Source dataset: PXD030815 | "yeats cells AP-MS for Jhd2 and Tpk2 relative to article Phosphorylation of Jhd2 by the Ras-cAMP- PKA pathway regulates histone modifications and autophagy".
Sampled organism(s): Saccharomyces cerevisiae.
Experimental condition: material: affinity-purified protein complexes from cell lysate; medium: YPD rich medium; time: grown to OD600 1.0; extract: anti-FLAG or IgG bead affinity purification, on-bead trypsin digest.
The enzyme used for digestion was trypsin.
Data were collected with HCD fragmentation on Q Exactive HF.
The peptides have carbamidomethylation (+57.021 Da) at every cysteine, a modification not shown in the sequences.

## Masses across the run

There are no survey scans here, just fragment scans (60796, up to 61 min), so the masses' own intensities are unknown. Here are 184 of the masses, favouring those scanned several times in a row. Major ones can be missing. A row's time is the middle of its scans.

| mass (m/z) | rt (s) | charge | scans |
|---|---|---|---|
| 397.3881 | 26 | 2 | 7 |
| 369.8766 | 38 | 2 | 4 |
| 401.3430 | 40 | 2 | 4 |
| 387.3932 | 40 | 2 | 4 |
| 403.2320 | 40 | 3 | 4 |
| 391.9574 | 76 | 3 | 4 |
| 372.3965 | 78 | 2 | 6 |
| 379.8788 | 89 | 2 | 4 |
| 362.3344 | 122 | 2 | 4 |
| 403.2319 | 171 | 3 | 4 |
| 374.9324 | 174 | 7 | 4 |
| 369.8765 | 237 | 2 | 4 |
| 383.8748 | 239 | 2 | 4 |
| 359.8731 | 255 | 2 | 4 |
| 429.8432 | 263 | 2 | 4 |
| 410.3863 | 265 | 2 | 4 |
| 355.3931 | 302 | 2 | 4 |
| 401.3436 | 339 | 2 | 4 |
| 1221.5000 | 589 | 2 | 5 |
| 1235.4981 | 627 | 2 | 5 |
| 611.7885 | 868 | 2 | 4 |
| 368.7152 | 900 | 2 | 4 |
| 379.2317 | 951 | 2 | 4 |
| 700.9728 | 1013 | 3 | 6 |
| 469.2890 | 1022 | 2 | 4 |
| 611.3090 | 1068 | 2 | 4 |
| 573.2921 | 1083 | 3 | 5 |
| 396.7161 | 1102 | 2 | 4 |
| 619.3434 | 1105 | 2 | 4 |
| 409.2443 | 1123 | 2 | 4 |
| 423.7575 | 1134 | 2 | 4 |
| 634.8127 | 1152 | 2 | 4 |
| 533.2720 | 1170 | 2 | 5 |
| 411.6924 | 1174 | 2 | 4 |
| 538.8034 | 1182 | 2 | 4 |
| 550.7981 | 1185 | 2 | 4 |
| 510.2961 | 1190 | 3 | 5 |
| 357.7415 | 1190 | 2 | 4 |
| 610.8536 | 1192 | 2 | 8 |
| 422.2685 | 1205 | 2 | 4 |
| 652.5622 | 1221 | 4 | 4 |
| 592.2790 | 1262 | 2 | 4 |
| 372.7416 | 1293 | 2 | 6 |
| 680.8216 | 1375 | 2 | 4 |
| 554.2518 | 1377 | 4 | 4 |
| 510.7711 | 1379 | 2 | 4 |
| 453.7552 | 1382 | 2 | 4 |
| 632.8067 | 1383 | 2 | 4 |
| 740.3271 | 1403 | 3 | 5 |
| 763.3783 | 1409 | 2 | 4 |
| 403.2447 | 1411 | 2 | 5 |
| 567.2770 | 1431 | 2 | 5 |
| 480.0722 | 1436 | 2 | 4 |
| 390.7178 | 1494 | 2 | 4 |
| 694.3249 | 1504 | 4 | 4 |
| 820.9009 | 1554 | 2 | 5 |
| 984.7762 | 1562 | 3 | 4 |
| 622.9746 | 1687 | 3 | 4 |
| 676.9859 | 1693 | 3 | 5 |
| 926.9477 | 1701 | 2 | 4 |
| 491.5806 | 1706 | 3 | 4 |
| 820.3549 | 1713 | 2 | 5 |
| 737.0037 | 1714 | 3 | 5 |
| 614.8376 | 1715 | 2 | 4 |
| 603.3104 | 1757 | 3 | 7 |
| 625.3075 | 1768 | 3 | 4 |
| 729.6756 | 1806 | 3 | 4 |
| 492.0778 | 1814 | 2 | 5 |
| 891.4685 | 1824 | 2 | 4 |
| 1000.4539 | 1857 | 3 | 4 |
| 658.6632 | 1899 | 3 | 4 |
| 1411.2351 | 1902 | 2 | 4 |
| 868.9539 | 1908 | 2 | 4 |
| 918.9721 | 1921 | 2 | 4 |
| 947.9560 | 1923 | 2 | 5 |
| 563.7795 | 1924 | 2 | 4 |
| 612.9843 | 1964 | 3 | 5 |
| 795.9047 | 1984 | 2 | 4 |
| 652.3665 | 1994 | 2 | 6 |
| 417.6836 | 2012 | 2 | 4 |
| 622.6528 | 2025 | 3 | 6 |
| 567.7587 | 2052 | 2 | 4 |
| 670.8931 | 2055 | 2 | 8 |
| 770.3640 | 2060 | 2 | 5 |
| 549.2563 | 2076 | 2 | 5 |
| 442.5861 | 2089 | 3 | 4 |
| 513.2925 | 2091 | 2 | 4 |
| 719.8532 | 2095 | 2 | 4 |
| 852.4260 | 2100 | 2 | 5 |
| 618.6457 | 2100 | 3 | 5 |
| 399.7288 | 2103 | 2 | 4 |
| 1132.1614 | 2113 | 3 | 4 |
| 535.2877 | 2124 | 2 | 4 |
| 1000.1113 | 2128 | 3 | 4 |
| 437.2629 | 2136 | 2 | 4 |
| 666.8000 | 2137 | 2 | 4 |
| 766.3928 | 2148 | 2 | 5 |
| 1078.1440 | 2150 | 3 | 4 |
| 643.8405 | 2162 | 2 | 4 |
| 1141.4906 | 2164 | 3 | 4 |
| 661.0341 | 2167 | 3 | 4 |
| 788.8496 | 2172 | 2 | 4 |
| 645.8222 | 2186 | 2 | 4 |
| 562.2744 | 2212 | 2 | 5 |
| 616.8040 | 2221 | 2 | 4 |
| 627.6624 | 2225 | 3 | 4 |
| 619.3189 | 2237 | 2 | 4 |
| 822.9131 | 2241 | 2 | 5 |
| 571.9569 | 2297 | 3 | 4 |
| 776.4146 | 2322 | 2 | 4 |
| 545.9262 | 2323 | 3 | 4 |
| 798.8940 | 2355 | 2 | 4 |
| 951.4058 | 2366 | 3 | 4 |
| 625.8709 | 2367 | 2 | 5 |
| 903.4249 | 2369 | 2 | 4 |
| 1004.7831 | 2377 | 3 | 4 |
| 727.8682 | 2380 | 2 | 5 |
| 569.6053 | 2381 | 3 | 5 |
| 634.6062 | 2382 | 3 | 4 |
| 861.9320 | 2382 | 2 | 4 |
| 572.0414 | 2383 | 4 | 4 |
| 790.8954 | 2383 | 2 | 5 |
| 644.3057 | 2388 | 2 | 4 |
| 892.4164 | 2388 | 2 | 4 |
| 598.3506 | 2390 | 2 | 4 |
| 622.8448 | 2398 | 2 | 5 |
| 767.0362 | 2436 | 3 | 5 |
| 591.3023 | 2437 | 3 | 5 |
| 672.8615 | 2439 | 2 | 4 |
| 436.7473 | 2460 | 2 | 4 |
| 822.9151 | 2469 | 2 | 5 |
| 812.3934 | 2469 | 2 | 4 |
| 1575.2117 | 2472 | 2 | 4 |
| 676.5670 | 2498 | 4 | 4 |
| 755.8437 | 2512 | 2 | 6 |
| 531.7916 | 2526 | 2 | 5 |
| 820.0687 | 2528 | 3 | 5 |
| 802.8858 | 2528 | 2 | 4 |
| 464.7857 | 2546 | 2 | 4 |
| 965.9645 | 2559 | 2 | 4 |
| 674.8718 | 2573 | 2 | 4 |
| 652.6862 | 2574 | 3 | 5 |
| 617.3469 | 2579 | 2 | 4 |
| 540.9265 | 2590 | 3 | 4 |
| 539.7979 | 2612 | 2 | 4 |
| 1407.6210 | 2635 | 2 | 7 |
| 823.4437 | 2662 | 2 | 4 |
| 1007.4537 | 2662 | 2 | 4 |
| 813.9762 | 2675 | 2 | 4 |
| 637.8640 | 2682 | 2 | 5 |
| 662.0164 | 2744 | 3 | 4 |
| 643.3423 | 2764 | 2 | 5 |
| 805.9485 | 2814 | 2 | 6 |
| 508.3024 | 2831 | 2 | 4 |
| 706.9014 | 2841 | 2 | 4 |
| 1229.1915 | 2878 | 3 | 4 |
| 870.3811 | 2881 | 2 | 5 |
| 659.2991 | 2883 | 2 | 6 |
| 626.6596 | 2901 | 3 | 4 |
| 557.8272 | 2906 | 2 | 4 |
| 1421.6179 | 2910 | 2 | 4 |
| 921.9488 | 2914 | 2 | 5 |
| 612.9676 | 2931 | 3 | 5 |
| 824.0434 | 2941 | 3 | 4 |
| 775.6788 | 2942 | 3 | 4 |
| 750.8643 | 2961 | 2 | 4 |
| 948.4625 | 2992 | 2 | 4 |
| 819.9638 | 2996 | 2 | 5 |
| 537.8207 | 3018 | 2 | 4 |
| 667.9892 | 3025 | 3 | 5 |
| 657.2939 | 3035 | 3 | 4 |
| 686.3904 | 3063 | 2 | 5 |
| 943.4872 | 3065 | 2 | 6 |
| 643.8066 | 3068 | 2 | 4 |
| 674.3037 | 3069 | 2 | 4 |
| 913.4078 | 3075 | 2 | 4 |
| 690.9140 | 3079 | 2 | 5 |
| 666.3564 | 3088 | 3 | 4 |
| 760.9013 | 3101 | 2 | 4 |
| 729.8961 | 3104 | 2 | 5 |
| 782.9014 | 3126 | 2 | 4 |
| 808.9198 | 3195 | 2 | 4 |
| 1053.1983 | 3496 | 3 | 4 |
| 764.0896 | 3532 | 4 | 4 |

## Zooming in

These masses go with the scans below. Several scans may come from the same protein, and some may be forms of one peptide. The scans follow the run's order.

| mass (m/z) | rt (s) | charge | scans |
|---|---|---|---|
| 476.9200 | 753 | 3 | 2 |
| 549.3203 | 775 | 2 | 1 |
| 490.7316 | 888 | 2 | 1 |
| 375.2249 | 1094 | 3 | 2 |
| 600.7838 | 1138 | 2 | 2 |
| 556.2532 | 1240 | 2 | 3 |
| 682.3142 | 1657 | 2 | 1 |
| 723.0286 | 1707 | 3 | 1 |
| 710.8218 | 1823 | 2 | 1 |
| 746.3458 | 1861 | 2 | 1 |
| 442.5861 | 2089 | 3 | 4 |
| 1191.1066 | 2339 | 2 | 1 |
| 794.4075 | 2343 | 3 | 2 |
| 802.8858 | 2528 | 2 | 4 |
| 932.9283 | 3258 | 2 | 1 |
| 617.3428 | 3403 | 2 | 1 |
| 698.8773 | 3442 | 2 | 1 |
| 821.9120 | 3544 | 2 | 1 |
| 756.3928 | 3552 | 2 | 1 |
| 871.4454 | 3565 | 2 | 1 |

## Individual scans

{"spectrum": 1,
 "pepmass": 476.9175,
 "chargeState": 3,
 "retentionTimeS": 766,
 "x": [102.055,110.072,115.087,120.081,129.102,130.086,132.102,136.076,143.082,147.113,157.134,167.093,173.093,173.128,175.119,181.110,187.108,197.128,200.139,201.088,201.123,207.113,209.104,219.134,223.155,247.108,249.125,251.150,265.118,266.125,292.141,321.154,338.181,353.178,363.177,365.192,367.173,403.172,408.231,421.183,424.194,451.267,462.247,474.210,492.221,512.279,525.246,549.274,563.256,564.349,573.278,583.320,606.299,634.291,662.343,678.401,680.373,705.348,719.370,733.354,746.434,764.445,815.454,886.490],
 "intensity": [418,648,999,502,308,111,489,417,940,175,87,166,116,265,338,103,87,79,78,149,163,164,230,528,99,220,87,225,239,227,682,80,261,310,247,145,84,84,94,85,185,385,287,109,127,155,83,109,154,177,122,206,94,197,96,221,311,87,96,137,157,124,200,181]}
Peptide candidates:
#1 EYLHAHNIIYR, probability 0.99
Identified fragments: 110.072 = imm(H), 102.055 = a1, 136.076 = imm(Y), 451.267 = y3, 175.119 = y1, 338.181 = y2, 265.118 = a2, 678.401 = y5, 815.454 = y6, 424.194 = b7-H2O^2+, 886.490 = y7, 564.349 = y4, 512.279 = y8^2+, 365.192 = int HNI, 408.231 = y6^2+, 367.173 = b6-H2O^2+, 525.246 = b4-H2O, 321.154 = y2-NH3

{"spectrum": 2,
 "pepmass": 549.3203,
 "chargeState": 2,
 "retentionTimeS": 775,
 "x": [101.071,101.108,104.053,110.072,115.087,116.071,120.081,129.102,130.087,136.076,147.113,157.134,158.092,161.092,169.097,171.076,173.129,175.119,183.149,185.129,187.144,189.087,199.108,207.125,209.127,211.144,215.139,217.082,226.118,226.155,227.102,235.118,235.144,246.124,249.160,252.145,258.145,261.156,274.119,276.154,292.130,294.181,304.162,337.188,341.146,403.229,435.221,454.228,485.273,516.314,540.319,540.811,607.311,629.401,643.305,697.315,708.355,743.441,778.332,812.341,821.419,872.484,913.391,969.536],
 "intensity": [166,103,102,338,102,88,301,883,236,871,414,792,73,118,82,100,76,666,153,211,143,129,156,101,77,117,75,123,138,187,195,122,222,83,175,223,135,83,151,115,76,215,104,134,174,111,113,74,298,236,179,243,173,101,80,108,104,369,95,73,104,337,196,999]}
Peptide candidates:
#1 KPENILLDR, probability 0.99
Identified fragments: 969.536 = y8, 175.119 = y1, 743.441 = y6, 872.484 = y7, 485.273 = y8^2+, 540.811 = p-NH3^2+, 516.314 = y4, 226.155 = b2, 540.319 = p-H2O^2+, 341.146 = int PEN, 226.118 = b4-H2O^2+, 337.188 = b3-H2O, 403.229 = y3, 101.108 = a1, 629.401 = y5, 209.127 = b2-NH3, 454.228 = int PENI, 158.092 = y1-NH3

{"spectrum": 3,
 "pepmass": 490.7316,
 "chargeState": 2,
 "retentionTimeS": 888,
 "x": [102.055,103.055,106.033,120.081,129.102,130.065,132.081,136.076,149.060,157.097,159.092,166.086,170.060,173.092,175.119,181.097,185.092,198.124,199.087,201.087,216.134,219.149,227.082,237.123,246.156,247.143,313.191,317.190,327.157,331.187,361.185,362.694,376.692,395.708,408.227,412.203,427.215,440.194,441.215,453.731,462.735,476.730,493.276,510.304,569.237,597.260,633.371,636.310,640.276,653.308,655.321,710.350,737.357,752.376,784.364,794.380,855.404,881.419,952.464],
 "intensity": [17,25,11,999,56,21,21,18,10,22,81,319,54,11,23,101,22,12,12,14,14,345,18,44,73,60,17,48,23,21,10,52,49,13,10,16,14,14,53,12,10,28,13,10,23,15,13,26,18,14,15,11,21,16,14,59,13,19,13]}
Peptide candidates:
#1 WGTFQDAR, probability 0.90
Identified fragments: 120.081 = imm(F), 159.092 = imm(W), 246.156 = y2, 794.380 = y7, 636.310 = y5, 175.119 = y1, 737.357 = y6, 361.185 = y3

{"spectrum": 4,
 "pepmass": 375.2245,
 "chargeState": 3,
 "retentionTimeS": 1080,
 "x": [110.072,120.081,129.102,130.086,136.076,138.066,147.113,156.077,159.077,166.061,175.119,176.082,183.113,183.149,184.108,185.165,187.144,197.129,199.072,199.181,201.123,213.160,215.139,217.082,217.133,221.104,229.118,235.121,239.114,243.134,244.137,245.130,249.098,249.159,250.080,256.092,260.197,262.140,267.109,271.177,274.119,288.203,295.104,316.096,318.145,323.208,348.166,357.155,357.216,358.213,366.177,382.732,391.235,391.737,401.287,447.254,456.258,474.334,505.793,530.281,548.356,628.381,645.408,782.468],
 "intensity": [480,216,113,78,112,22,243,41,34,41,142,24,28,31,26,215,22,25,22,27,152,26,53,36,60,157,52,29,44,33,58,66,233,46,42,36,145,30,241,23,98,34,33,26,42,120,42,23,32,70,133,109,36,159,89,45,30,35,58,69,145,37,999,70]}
Peptide candidates:
#1 LVEHPFLIR, probability 0.99
Identified fragments: 645.408 = y5, 110.072 = imm(H), 267.109 = int EH, 249.098 = int EH-H2O, 120.081 = imm(F), 185.165 = a2, 391.737 = y6^2+, 201.123 = int VE-CO, 548.356 = y4, 175.119 = y1, 366.177 = int VEH, 323.208 = y5^2+, 401.287 = y3, 358.213 = int PFL, 782.468 = y6, 245.130 = int PF, 217.133 = int PF-CO, 505.793 = y8^2+, 229.118 = int VE, 447.254 = y7-H2O^2+, 239.114 = int EH-CO, 348.166 = int VEH-H2O, 628.381 = y5-NH3, 288.203 = y2, 456.258 = y7^2+, 235.121 = int HP, 213.160 = b2, 271.177 = y2-NH3

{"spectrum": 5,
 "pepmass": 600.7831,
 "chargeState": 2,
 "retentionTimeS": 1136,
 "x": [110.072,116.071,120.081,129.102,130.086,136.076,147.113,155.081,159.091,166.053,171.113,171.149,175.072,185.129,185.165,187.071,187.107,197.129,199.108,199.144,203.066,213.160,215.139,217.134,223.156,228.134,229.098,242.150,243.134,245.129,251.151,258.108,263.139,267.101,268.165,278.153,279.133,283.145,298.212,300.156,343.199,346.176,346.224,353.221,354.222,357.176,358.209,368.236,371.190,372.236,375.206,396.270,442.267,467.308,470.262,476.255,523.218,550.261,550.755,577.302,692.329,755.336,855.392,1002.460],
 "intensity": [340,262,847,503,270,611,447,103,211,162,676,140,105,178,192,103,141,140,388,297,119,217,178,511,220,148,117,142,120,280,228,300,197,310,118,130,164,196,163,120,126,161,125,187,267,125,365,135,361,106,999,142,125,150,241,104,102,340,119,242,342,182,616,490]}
Peptide candidates:
#1 TPFYDTTPMK, probability 0.99
Identified fragments: 375.206 = y3, 120.081 = imm(F), 171.113 = a2, 855.392 = y7, 136.076 = imm(Y), 217.134 = int PF-CO, 129.102 = y1-H2O, 1002.460 = y8, 147.113 = y1, 199.108 = b2, 692.329 = y6, 550.261 = y9^2+, 245.129 = int PF, 130.086 = y1-NH3, 577.302 = y5, 346.176 = b3, 278.153 = y2, 300.156 = int TTP, 229.098 = int PM, 476.255 = y4, 523.218 = int PFYD

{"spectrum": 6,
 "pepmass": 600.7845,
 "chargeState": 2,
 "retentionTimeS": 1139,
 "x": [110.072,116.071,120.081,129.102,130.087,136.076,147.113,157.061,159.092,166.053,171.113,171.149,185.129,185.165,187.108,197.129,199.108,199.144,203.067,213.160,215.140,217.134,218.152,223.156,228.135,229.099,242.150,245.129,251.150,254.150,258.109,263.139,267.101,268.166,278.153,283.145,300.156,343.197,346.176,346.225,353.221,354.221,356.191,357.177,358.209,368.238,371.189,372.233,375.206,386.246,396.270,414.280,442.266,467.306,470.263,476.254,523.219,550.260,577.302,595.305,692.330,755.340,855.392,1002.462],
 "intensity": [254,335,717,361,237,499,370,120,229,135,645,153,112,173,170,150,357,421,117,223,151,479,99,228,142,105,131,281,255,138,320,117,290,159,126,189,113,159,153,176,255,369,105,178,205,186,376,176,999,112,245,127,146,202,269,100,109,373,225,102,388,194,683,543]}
Same precursor as scan 5 and at about the same time. Shared peaks include scan 5's y2, y3, y4, y5, y6, y7, y8 and y9^2+.
Peptide candidates:
#1 TPFYDTTPMK, probability 0.99
Identified fragments: 375.206 = y3, 120.081 = imm(F), 855.392 = y7, 171.113 = a2, 1002.462 = y8, 136.076 = imm(Y), 692.330 = y6, 550.260 = y9^2+, 147.113 = y1, 129.102 = y1-H2O, 199.108 = b2, 130.087 = y1-NH3, 577.302 = y5, 346.176 = b3, 278.153 = y2, 300.156 = int TTP, 523.219 = int PFYD, 476.254 = y4

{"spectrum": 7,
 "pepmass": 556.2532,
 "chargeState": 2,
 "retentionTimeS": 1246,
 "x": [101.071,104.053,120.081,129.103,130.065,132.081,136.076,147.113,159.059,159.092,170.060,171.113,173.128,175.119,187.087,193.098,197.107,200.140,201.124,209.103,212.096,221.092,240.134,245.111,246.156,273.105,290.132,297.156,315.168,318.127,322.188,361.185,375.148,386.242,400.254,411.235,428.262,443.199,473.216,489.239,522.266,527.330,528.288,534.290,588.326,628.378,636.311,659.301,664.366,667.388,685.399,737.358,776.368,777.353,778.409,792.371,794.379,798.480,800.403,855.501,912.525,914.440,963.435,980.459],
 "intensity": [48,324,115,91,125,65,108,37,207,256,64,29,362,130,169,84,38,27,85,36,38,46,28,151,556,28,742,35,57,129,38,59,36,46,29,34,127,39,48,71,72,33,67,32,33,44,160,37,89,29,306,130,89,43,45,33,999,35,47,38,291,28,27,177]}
Against scan 3, this peptide measures about 131.04 Da heavier. Recurring here: scan 3's y1, y2, y3, y5, y6 and y7.
Peptide candidates:
#1 MWGTFQDAR, probability 0.99
Identified fragments: 794.379 = y7, 290.132 = a2, 246.156 = y2, 104.053 = imm(M), 159.092 = imm(W), 980.459 = y8, 636.311 = y5, 737.358 = y6, 175.119 = y1, 318.127 = b2, 120.081 = imm(F), 776.368 = y7-H2O, 489.239 = y4, 361.185 = y3, 101.071 = imm(Q), 777.353 = y7-NH3, 375.148 = b3, 963.435 = y8-NH3

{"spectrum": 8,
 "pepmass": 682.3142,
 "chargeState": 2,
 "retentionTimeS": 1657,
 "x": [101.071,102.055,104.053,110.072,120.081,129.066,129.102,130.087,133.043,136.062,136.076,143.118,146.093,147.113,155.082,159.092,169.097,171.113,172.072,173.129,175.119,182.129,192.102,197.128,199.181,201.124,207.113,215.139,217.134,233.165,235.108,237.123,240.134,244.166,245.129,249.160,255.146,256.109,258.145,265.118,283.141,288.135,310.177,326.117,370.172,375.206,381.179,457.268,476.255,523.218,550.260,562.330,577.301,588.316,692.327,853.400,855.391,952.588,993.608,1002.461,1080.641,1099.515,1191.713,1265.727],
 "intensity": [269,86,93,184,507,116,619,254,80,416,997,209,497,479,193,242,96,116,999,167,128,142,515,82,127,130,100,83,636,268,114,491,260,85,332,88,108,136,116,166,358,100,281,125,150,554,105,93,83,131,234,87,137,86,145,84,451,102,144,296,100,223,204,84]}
Relative to scan 6, this peptide measures about 163.06 Da heavier. Recurring here: that scan's y1, y3, y4, y5, y6, y7, y8 and y9^2+.
Peptide candidates:
#1 YTPFYDTTPMK, probability 0.99
Identified fragments: 136.076 = imm(Y), 129.102 = y1-H2O, 375.206 = y3, 120.081 = imm(F), 237.123 = a2, 147.113 = y1, 855.391 = y7, 1002.461 = y8, 130.087 = y1-NH3, 550.260 = y9^2+, 1099.515 = y9, 265.118 = b2, 692.327 = y6, 577.301 = y5, 523.218 = int PFYD, 104.053 = imm(M), 476.255 = y4

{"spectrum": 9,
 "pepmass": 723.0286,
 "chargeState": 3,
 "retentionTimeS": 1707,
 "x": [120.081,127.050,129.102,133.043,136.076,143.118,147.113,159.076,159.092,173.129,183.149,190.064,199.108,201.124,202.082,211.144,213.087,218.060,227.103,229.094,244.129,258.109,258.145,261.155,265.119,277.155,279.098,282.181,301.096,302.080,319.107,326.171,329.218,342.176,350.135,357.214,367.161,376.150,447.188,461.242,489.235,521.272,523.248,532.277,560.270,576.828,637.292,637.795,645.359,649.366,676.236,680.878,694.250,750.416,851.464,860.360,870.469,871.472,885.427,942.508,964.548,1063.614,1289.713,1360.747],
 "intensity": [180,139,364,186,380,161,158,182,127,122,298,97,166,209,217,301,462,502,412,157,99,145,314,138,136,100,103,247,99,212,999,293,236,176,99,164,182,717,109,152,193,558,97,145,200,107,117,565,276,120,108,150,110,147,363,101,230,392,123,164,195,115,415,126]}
Peptide candidates:
#1 CGTPDYIAPEVITTKPYNK, probability 0.99
Identified fragments: 319.107 = b3, 376.150 = int PDY, 521.272 = y4, 218.060 = b2, 1289.713 = y11, 136.076 = imm(Y), 129.102 = y1-H2O, 851.464 = y7, 326.171 = int PEV, 645.359 = y11^2+, 282.181 = int IAP, 560.270 = int PDYIA, 964.548 = y8, 489.235 = int PDYI, 133.043 = a1, 147.113 = y1, 680.878 = y12^2+, 750.416 = y6, 261.155 = y2, 1360.747 = y12, 649.366 = y5, 1063.614 = y9, 694.250 = b6, 676.236 = b6-H2O, 860.360 = b8-H2O, 244.129 = y2-NH3, 301.096 = b3-H2O, 190.064 = a2

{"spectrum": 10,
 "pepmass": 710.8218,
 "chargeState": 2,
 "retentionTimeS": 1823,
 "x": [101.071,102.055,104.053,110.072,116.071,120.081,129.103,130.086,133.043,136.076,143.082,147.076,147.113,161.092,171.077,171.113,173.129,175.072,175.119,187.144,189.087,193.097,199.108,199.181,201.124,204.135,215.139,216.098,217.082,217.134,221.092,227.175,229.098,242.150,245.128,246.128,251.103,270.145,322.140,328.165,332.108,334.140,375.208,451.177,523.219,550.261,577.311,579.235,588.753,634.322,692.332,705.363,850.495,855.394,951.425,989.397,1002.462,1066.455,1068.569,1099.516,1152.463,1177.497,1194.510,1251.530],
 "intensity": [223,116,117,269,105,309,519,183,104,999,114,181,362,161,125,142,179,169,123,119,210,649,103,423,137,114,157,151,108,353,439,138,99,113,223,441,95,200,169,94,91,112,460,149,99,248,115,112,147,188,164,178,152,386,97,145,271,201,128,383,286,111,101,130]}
Against scan 8, this peptide measures about 57.02 Da heavier. Shared peaks include scan 8's y1, y3, y6, y7, y8, y9 and y9^2+. Moved by the same mass: that scan's b2 to 322.140 (b3 here).
Peptide candidates:
#1 GYTPFYDTTPMK, probability 0.90
Identified fragments: 136.076 = imm(Y), 193.097 = a2, 129.103 = y1-H2O, 375.208 = y3, 221.092 = b2, 855.394 = y7, 1099.516 = y9, 147.113 = y1, 120.081 = imm(F), 1002.462 = y8, 550.261 = y9^2+, 130.086 = y1-NH3, 322.140 = b3, 692.332 = y6, 104.053 = imm(M), 523.219 = int PFYD

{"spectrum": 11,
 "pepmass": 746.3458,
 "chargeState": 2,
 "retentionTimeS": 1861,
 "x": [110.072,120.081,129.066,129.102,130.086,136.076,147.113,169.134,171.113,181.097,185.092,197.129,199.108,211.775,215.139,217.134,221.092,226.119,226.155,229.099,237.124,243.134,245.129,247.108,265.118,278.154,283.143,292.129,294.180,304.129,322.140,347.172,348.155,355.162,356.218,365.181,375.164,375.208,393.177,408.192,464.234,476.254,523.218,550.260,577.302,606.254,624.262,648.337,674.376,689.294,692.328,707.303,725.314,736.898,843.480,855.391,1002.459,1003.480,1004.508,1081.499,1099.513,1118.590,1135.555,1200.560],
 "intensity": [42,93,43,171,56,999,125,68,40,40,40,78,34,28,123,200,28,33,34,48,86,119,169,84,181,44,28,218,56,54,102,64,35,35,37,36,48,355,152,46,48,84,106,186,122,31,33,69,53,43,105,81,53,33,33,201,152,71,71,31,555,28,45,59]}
Compared with scan 10, this peptide measures about 71.05 Da heavier. The peaks in common include that scan's y1, y3, y6, y7, y8, y9 and y9^2+. Moved by the same mass: that scan's b3 to 393.177 (b4 here).
Peptide candidates:
#1 AGYTPFYDTTPMK, probability 0.99
Identified fragments: 136.076 = imm(Y), 1099.513 = y9, 375.208 = y3, 292.129 = b3, 855.391 = y7, 217.134 = int PF-CO, 550.260 = y9^2+, 265.118 = int YT, 129.102 = y1-H2O, 245.129 = int PF, 393.177 = b4, 1002.459 = y8, 147.113 = y1, 577.302 = y5, 523.218 = int PFYD, 692.328 = y6, 322.140 = int GYT, 120.081 = imm(F), 237.124 = int YT-CO, 476.254 = y4, 247.108 = int YT-H2O, 1200.560 = y10, 130.086 = y1-NH3, 304.129 = int GYT-H2O, 725.314 = int PFYDTT, 229.099 = int PM, 375.164 = b4-H2O, 408.192 = int PFY, 278.154 = y2, 129.066 = b2, 181.097 = int TP-H2O, 171.113 = int TP-CO, 365.181 = a4, 199.108 = int TP, 624.262 = int PFYDT, 1081.499 = y9-H2O, 221.092 = int GY

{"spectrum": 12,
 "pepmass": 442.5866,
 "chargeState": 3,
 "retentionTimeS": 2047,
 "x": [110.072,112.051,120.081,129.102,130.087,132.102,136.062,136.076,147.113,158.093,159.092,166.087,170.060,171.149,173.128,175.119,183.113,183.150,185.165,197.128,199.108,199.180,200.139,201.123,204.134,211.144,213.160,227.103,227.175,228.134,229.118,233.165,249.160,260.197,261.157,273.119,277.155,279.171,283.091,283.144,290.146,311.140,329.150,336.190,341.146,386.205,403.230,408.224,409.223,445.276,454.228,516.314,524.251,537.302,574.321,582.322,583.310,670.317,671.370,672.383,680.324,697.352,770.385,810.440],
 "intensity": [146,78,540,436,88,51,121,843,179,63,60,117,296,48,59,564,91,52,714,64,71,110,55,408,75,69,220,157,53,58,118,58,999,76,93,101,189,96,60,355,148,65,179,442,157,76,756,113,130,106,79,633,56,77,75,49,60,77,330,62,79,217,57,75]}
Against scan 2, the neutral mass is about 228.11 Da heavier. Shared peaks include that scan's y1, y3 and y4.
Peptide candidates:
#1 DLKPENILLDR, probability 0.99
Identified fragments: 403.230 = y3, 516.314 = y4, 175.119 = y1, 201.123 = a2, 697.352 = b6, 341.146 = int PEN, 290.146 = y2, 229.118 = b2, 273.119 = y2-NH3, 680.324 = b6-NH3, 454.228 = int PENI, 386.205 = y3-NH3, 810.440 = b7, 158.093 = y1-NH3, 583.310 = b5

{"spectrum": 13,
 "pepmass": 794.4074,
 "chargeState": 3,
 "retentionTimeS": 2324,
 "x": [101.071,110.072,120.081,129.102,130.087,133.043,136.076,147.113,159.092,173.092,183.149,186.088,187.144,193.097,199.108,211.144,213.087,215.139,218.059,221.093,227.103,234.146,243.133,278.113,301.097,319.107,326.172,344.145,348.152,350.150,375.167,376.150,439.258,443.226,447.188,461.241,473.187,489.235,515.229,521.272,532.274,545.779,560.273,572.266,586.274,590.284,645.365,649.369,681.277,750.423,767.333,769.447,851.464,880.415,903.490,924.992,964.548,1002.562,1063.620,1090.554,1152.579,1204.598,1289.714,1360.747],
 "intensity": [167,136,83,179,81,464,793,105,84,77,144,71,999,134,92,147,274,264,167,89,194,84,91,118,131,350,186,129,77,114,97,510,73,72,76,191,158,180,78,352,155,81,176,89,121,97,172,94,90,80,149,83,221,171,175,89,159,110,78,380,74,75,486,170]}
Relative to scan 9, this peptide measures about 214.14 Da heavier. The peaks in common include scan 9's y5, y6, y7, y8, y9, y11, y11^2+ and y12.
Peptide candidates:
#1 TLCGTPDYIAPEVITTKPYNK, probability 0.99
Identified fragments: 187.144 = a2, 136.076 = imm(Y), 376.150 = int PDY, 1289.714 = y11, 133.043 = imm(C(cam)), 521.272 = y4, 319.107 = int CGT, 215.139 = b2, 851.464 = y7, 326.172 = int PEV, 489.235 = int PDYI, 129.102 = y1-H2O, 560.273 = int PDYIA, 645.365 = y11^2+, 1360.747 = y12, 964.548 = y8, 301.097 = int CGT-H2O, 147.113 = y1, 375.167 = b3, 649.369 = y5, 924.992 = y16^2+, 130.087 = y1-NH3, 750.423 = y6, 1063.620 = y9, 515.229 = b5-H2O, 439.258 = int PEVI

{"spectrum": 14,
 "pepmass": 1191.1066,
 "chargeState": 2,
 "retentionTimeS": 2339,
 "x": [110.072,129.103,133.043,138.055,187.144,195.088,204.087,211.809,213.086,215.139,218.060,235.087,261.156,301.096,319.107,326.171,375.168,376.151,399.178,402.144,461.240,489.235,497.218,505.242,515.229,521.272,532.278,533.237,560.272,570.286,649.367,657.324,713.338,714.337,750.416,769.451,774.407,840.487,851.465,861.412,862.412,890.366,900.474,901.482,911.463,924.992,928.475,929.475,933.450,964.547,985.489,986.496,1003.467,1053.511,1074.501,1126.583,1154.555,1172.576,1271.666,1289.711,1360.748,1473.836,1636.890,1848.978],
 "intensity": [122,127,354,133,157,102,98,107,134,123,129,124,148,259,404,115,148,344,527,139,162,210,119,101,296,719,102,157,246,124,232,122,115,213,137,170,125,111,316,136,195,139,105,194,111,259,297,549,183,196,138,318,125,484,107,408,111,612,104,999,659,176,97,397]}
Same neutral mass as scan 13, at another charge and at about the same time. Shared peaks include that scan's y4, y5, y6, y7, y8, y11, y12 and y16^2+.
Peptide candidates:
#1 TLCGTPDYIAPEVITTKPYNK, probability 0.99
Identified fragments: 1289.711 = y11, 521.272 = y4, 1360.748 = y12, 319.107 = int CGT, 1848.978 = y16, 133.043 = imm(C(cam)), 376.151 = int PDY, 851.465 = y7, 515.229 = b5-H2O, 301.096 = int CGT-H2O, 924.992 = y16^2+, 560.272 = int PDYIA, 649.367 = y5, 489.235 = int PDYI, 964.547 = y8, 1473.836 = y13, 187.144 = a2, 533.237 = b5, 261.156 = y2, 375.168 = b3, 890.366 = b8-H2O, 750.416 = y6, 129.103 = y1-H2O, 215.139 = b2, 657.324 = int PDYIAP, 326.171 = int PEV, 1074.501 = b10-H2O, 505.242 = a5, 1636.890 = y14

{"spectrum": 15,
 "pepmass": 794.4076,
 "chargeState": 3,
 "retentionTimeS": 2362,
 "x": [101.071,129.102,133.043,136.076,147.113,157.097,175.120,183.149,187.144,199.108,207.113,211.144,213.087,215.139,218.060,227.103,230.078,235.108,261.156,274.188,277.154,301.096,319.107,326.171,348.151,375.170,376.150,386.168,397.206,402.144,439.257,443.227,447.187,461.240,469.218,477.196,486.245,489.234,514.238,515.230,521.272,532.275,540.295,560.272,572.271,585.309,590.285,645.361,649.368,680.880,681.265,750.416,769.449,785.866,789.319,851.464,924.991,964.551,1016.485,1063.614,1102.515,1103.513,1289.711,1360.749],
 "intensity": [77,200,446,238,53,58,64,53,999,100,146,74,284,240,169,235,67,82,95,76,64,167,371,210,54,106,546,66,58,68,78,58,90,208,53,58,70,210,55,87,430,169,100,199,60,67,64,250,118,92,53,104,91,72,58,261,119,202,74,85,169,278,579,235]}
Same precursor as scan 13. Shared peaks include that scan's y6, y7, y8, y9, y11, y11^2+, y12 and y16^2+.
Peptide candidates:
#1 TLCGTPDYIAPEVITTKPYNK, probability 0.99
Identified fragments: 187.144 = a2, 1289.711 = y11, 376.150 = int PDY, 133.043 = imm(C(cam)), 521.272 = y4, 319.107 = int CGT, 213.087 = int PD, 851.464 = y7, 645.361 = y11^2+, 215.139 = b2, 136.076 = imm(Y), 227.103 = int PE, 1360.749 = y12, 326.171 = int PEV, 489.234 = int PDYI, 964.551 = y8, 129.102 = y1-H2O, 560.272 = int PDYIA, 218.060 = int CG, 301.096 = int CGT-H2O, 924.991 = y16^2+, 649.368 = y5, 375.170 = b3, 750.416 = y6, 199.108 = int TP, 261.156 = y2, 680.880 = y12^2+, 515.230 = b5-H2O, 1063.614 = y9, 439.257 = int PEVI, 277.154 = int YI, 397.206 = int APEV, 477.196 = int TPDY, 147.113 = y1

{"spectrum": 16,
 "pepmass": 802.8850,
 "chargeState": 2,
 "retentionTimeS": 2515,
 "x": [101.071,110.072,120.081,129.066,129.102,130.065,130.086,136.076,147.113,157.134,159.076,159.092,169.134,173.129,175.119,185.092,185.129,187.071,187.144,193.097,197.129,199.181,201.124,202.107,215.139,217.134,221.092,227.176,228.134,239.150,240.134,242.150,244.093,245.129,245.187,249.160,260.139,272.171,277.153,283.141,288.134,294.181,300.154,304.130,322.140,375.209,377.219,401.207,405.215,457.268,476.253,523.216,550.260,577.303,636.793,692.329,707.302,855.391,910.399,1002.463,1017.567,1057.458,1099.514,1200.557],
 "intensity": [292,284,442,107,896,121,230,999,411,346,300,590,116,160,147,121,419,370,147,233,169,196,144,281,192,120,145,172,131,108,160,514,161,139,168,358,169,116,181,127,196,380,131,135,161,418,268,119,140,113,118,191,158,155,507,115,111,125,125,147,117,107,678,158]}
Compared with scan 11, this peptide measures about 113.08 Da heavier. Recurring here: scan 11's y4, y5, y6, y7, y8, y9, y9^2+ and y10. Shifted by that mass: scan 11's b2 to 242.150 (b3 here), b3 to 405.215 (b4 here).
Peptide candidates:
#1 LAGYTPFYDTTPMK, probability 0.99
Identified fragments: 136.076 = imm(Y), 129.102 = y1-H2O, 1099.514 = y9, 242.150 = b3, 120.081 = imm(F), 185.129 = b2, 375.209 = y3, 147.113 = y1, 157.134 = a2, 377.219 = a4, 130.086 = y1-NH3, 523.216 = int PFYD, 322.140 = int GYT, 550.260 = y9^2+, 1200.557 = y10, 577.303 = y5, 1002.463 = y8, 405.215 = b4, 304.130 = int GYT-H2O, 300.154 = int TTP, 855.391 = y7, 476.253 = y4, 692.329 = y6

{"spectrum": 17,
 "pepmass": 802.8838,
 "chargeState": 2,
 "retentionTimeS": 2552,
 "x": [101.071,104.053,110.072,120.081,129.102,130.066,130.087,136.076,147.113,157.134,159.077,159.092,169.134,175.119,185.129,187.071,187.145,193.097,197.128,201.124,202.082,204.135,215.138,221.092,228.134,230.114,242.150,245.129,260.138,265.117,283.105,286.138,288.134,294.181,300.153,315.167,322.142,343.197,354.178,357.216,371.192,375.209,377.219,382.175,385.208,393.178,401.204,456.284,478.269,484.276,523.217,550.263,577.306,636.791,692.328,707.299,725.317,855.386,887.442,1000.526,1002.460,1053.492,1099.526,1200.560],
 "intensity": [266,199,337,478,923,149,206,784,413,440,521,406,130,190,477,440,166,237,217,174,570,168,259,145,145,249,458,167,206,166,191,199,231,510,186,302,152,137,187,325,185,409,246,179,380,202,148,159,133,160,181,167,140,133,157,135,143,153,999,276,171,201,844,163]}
Same precursor as scan 16. The peaks in common include that scan's y1, y3, y5, y6, y7, y8, y9^2+ and y10.
Peptide candidates:
#1 LAGYTPFYDTTPMK, probability 0.99
Identified fragments: 129.102 = y1-H2O, 136.076 = imm(Y), 120.081 = imm(F), 185.129 = b2, 242.150 = b3, 157.134 = a2, 147.113 = y1, 375.209 = y3, 130.087 = y1-NH3, 393.178 = int AGYT, 104.053 = imm(M), 300.153 = int TTP, 523.217 = int PFYD, 1002.460 = y8, 550.263 = y9^2+, 1200.560 = y10, 692.328 = y6, 855.386 = y7, 322.142 = int GYT, 725.317 = int PFYDTT, 577.306 = y5

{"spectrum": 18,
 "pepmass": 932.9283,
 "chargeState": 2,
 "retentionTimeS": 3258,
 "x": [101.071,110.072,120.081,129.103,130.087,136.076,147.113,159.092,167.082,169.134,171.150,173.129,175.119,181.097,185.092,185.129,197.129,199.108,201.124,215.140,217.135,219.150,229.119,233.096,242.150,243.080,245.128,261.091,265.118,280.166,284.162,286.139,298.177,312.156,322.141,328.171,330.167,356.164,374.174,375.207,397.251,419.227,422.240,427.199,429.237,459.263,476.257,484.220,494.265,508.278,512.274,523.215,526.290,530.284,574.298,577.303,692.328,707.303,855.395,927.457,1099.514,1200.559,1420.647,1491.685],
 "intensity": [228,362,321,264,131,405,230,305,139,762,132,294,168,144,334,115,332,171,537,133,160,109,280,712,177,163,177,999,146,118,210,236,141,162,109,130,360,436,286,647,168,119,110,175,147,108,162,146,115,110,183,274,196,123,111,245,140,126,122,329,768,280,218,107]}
Against scan 16, this peptide measures about 260.09 Da heavier. Recurring here: scan 16's y1, y3, y4, y5, y6, y7, y9 and y10.
Peptide candidates:
#1 EMLAGYTPFYDTTPMK, probability 0.99
Identified fragments: 261.091 = b2, 1099.514 = y9, 233.096 = a2, 375.207 = y3, 356.164 = b3-H2O, 136.076 = imm(Y), 120.081 = imm(F), 374.174 = b3, 1200.559 = y10, 523.215 = int PFYD, 129.103 = y1-H2O, 577.303 = y5, 147.113 = y1, 1420.647 = y12, 245.128 = int PF, 242.150 = int LAG, 427.199 = b4-H2O, 199.108 = int TP, 243.080 = b2-H2O, 476.257 = y4, 217.135 = int PF-CO, 484.220 = b5-H2O, 265.118 = int YT, 181.097 = int TP-H2O, 692.328 = y6, 130.087 = y1-NH3, 855.395 = y7, 185.129 = int LA, 322.141 = int GYT, 1491.685 = y13

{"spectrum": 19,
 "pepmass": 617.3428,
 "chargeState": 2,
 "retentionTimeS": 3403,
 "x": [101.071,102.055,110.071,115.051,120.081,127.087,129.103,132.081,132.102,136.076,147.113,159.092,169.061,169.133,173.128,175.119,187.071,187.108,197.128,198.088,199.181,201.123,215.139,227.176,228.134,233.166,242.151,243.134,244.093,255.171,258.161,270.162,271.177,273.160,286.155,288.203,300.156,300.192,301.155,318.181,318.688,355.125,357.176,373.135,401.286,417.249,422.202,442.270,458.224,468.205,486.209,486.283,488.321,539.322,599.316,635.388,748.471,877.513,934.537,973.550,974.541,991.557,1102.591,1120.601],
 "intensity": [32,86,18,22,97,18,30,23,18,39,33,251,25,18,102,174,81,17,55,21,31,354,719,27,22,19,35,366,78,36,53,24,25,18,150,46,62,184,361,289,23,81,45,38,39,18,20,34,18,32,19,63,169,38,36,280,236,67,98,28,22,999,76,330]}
Peptide candidates:
#1 IEGGELFSLLR, probability 0.99
Identified fragments: 991.557 = y9, 215.139 = a2, 243.134 = b2, 201.123 = int SL, 1120.601 = y10, 635.388 = y5, 748.471 = y6, 175.119 = y1, 488.321 = y4, 173.128 = int SL-CO, 934.537 = y8, 120.081 = imm(F), 102.055 = imm(E), 187.071 = int EG, 244.093 = int EGG, 1102.591 = y10-H2O, 877.513 = y7, 300.156 = b3, 288.203 = y2, 357.176 = b4, 401.286 = y3, 373.135 = int EGGE, 468.205 = b5-H2O, 199.181 = int LL-CO, 973.550 = y9-H2O, 227.176 = int LL, 271.177 = y2-NH3, 169.061 = int EG-H2O, 115.051 = int GG

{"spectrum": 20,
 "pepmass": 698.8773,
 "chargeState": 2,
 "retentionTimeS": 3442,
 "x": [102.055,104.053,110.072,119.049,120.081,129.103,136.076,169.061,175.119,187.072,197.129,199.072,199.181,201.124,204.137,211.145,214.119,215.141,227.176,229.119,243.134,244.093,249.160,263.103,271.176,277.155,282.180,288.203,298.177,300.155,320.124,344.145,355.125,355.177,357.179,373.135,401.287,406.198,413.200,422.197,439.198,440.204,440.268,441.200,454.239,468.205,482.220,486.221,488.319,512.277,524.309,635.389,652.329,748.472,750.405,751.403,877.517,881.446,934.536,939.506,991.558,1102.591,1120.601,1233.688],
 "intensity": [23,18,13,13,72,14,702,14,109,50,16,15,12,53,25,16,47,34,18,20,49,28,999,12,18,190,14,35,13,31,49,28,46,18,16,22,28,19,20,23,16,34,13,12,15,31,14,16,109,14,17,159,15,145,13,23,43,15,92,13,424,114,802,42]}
Against scan 19, this peptide measures about 163.07 Da heavier. Shared peaks include scan 19's y3, y4, y5, y6, y7, y8, y9 and y10. Moved by the same mass: that scan's b2 to 406.198 (b3 here).
Peptide candidates:
#1 YIEGGELFSLLR, probability 0.99
Identified fragments: 249.160 = a2, 1120.601 = y10, 136.076 = imm(Y), 991.558 = y9, 277.155 = b2, 635.389 = y5, 748.472 = y6, 1102.591 = y10-H2O, 488.319 = y4, 175.119 = y1, 934.536 = y8, 120.081 = imm(F), 201.124 = int SL, 187.072 = int EG, 243.134 = int IE, 877.517 = y7, 1233.688 = y11, 288.203 = y2, 215.141 = int IE-CO, 300.155 = int IEG, 244.093 = int EGG, 401.287 = y3, 102.055 = imm(E), 373.135 = int EGGE, 406.198 = b3, 227.176 = int LL, 271.176 = y2-NH3, 357.179 = int IEGG, 169.061 = int EG-H2O, 199.181 = int LL-CO

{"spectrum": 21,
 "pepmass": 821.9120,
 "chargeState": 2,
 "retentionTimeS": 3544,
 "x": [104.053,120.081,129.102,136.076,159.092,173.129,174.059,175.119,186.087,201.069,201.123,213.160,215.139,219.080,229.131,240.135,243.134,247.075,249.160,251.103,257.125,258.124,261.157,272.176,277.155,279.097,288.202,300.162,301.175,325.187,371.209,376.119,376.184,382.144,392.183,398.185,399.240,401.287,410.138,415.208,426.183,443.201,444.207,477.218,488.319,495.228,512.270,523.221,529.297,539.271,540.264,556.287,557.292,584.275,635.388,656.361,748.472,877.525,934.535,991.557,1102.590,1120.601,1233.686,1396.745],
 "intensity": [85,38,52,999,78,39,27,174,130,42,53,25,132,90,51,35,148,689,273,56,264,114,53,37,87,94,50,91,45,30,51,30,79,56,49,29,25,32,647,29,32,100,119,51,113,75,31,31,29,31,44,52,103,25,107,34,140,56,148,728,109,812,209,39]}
Compared with scan 20, the neutral mass is about 246.07 Da heavier. Recurring here: that scan's y3, y4, y5, y6, y8, y9, y10 and y11. Shifted by that mass: scan 20's b2 to 523.221 (b4 here).
Peptide candidates:
#1 MDYIEGGELFSLLR, probability 0.99
Identified fragments: 136.076 = imm(Y), 1120.601 = y10, 991.557 = y9, 247.075 = b2, 410.138 = b3, 249.160 = int YI-CO, 1233.686 = y11, 175.119 = y1, 934.535 = y8, 243.134 = int IE, 748.472 = y6, 215.139 = int IE-CO, 488.319 = y4, 1102.590 = y10-H2O, 635.388 = y5, 279.097 = int DY, 219.080 = a2, 277.155 = int YI, 104.053 = imm(M), 495.228 = a4, 251.103 = int DY-CO, 382.144 = a3, 201.123 = int SL, 288.202 = y2, 392.183 = int DYI, 173.129 = int SL-CO, 1396.745 = y12, 120.081 = imm(F), 401.287 = y3, 523.221 = b4

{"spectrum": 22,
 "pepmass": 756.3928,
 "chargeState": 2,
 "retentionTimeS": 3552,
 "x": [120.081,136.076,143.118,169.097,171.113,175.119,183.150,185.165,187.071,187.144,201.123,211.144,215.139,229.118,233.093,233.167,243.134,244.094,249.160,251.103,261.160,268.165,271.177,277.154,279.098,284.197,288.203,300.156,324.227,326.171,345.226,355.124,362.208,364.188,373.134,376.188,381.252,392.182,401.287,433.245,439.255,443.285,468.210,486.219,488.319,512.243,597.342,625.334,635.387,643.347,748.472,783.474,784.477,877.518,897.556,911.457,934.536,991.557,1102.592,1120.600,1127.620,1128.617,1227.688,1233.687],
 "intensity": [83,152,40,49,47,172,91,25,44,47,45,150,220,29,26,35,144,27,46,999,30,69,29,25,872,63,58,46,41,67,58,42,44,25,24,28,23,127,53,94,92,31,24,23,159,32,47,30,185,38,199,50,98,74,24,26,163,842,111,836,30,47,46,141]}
Compared with scan 20, this peptide measures about 115.03 Da heavier. The peaks in common include that scan's y4, y5, y6, y7, y8, y9, y10 and y11. Moved by the same mass: that scan's b2 to 392.182 (b3 here).
Peptide candidates:
#1 DYIEGGELFSLLR, probability 0.99
Identified fragments: 251.103 = a2, 279.098 = b2, 991.557 = y9, 1120.600 = y10, 215.139 = int IE-CO, 748.472 = y6, 635.387 = y5, 175.119 = y1, 934.536 = y8, 488.319 = y4, 136.076 = imm(Y), 243.134 = int IE, 1233.687 = y11, 392.182 = b3, 1102.592 = y10-H2O, 120.081 = imm(F), 877.518 = y7, 288.203 = y2, 401.287 = y3, 300.156 = int IEG, 249.160 = int YI-CO, 201.123 = int SL, 187.071 = int EG, 233.167 = int LF-CO, 261.160 = int LF, 271.177 = y2-NH3, 244.094 = int EGG, 277.154 = int YI, 364.188 = a3, 373.134 = int EGGE

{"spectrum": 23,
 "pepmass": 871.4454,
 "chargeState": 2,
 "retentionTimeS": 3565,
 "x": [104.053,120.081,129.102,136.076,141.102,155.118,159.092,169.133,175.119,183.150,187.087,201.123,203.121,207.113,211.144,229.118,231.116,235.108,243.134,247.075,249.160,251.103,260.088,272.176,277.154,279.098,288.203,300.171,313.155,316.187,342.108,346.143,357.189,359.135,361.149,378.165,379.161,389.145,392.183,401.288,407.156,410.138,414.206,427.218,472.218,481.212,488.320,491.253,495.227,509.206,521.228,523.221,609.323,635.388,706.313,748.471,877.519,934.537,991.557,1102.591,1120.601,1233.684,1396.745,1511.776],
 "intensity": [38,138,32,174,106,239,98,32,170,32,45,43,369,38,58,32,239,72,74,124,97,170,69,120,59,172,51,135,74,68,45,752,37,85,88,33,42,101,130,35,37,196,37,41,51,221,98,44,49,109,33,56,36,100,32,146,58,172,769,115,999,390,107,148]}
Compared with scan 21, the neutral mass is about 99.07 Da heavier. Shared peaks include scan 21's y4, y5, y6, y8, y9, y10, y11 and y12. Moved by the same mass: scan 21's b2 to 346.143 (b3 here), b3 to 509.206 (b4 here).
Peptide candidates:
#1 VMDYIEGGELFSLLR, probability 0.99
Identified fragments: 1120.601 = y10, 991.557 = y9, 346.143 = b3, 1233.684 = y11, 203.121 = a2, 231.116 = b2, 481.212 = a4, 410.138 = int MDY, 136.076 = imm(Y), 934.537 = y8, 279.098 = int DY, 251.103 = int DY-CO, 175.119 = y1, 1511.776 = y13, 748.471 = y6, 120.081 = imm(F), 392.183 = int DYI, 247.075 = int MD, 1102.591 = y10-H2O, 509.206 = b4, 1396.745 = y12, 635.388 = y5, 488.320 = y4, 249.160 = int YI-CO, 243.134 = int IE, 235.108 = int FS, 277.154 = int YI, 877.519 = y7, 523.221 = int MDYI, 288.203 = y2, 201.123 = int SL, 207.113 = int FS-CO, 104.053 = imm(M), 401.288 = y3, 521.228 = int DYIE

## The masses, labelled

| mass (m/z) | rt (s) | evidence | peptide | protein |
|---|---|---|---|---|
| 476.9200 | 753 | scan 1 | EYLHAHNIIYR | TPK2 |
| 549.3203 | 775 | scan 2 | KPENILLDR | TPK2 |
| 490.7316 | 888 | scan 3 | WGTFQDAR | TPK2 |
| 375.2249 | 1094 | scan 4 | LVEHPFLIR | TPK2 |
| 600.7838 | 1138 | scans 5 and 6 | TPFYDTTPMK | TPK2 |
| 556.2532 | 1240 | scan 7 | MWGTFQDAR | TPK2 |
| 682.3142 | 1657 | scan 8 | YTPFYDTTPMK | TPK2 |
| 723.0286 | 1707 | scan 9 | CGTPDYIAPEVITTKPYNK | TPK2 |
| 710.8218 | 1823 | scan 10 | GYTPFYDTTPMK | TPK2 |
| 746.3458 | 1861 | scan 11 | AGYTPFYDTTPMK | TPK2 |
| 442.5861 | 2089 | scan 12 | DLKPENILLDR | TPK2 |
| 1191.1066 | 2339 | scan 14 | TLCGTPDYIAPEVITTKPYNK | TPK2 |
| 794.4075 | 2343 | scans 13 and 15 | TLCGTPDYIAPEVITTKPYNK | TPK2 |
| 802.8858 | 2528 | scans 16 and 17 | LAGYTPFYDTTPMK | TPK2 |
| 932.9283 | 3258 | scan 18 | EMLAGYTPFYDTTPMK | TPK2 |
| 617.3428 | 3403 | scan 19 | IEGGELFSLLR | TPK2 (or a close relative) |
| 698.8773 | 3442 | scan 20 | YIEGGELFSLLR | TPK2 (or a close relative) |
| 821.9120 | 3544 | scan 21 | MDYIEGGELFSLLR | TPK2 (or a close relative) |
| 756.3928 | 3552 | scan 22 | DYIEGGELFSLLR | TPK2 (or a close relative) |
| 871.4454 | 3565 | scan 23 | VMDYIEGGELFSLLR | TPK2 (or a close relative) |

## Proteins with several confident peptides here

- Scans 1, 2, 3, 4, 5, 6, 7, 8, 9, 10, 11, 12, 13, 14, 15, 16, 17, 18, 19, 20, 21, 22 and 23: 19 peptides of cAMP-dependent protein kinase type 2 (TPK2, P06245). These scans cover residues 124-141, 146-160, 182-203, 224-244 and 257-272 of its 380 residues. 5 of the peptides could also come from a close relative.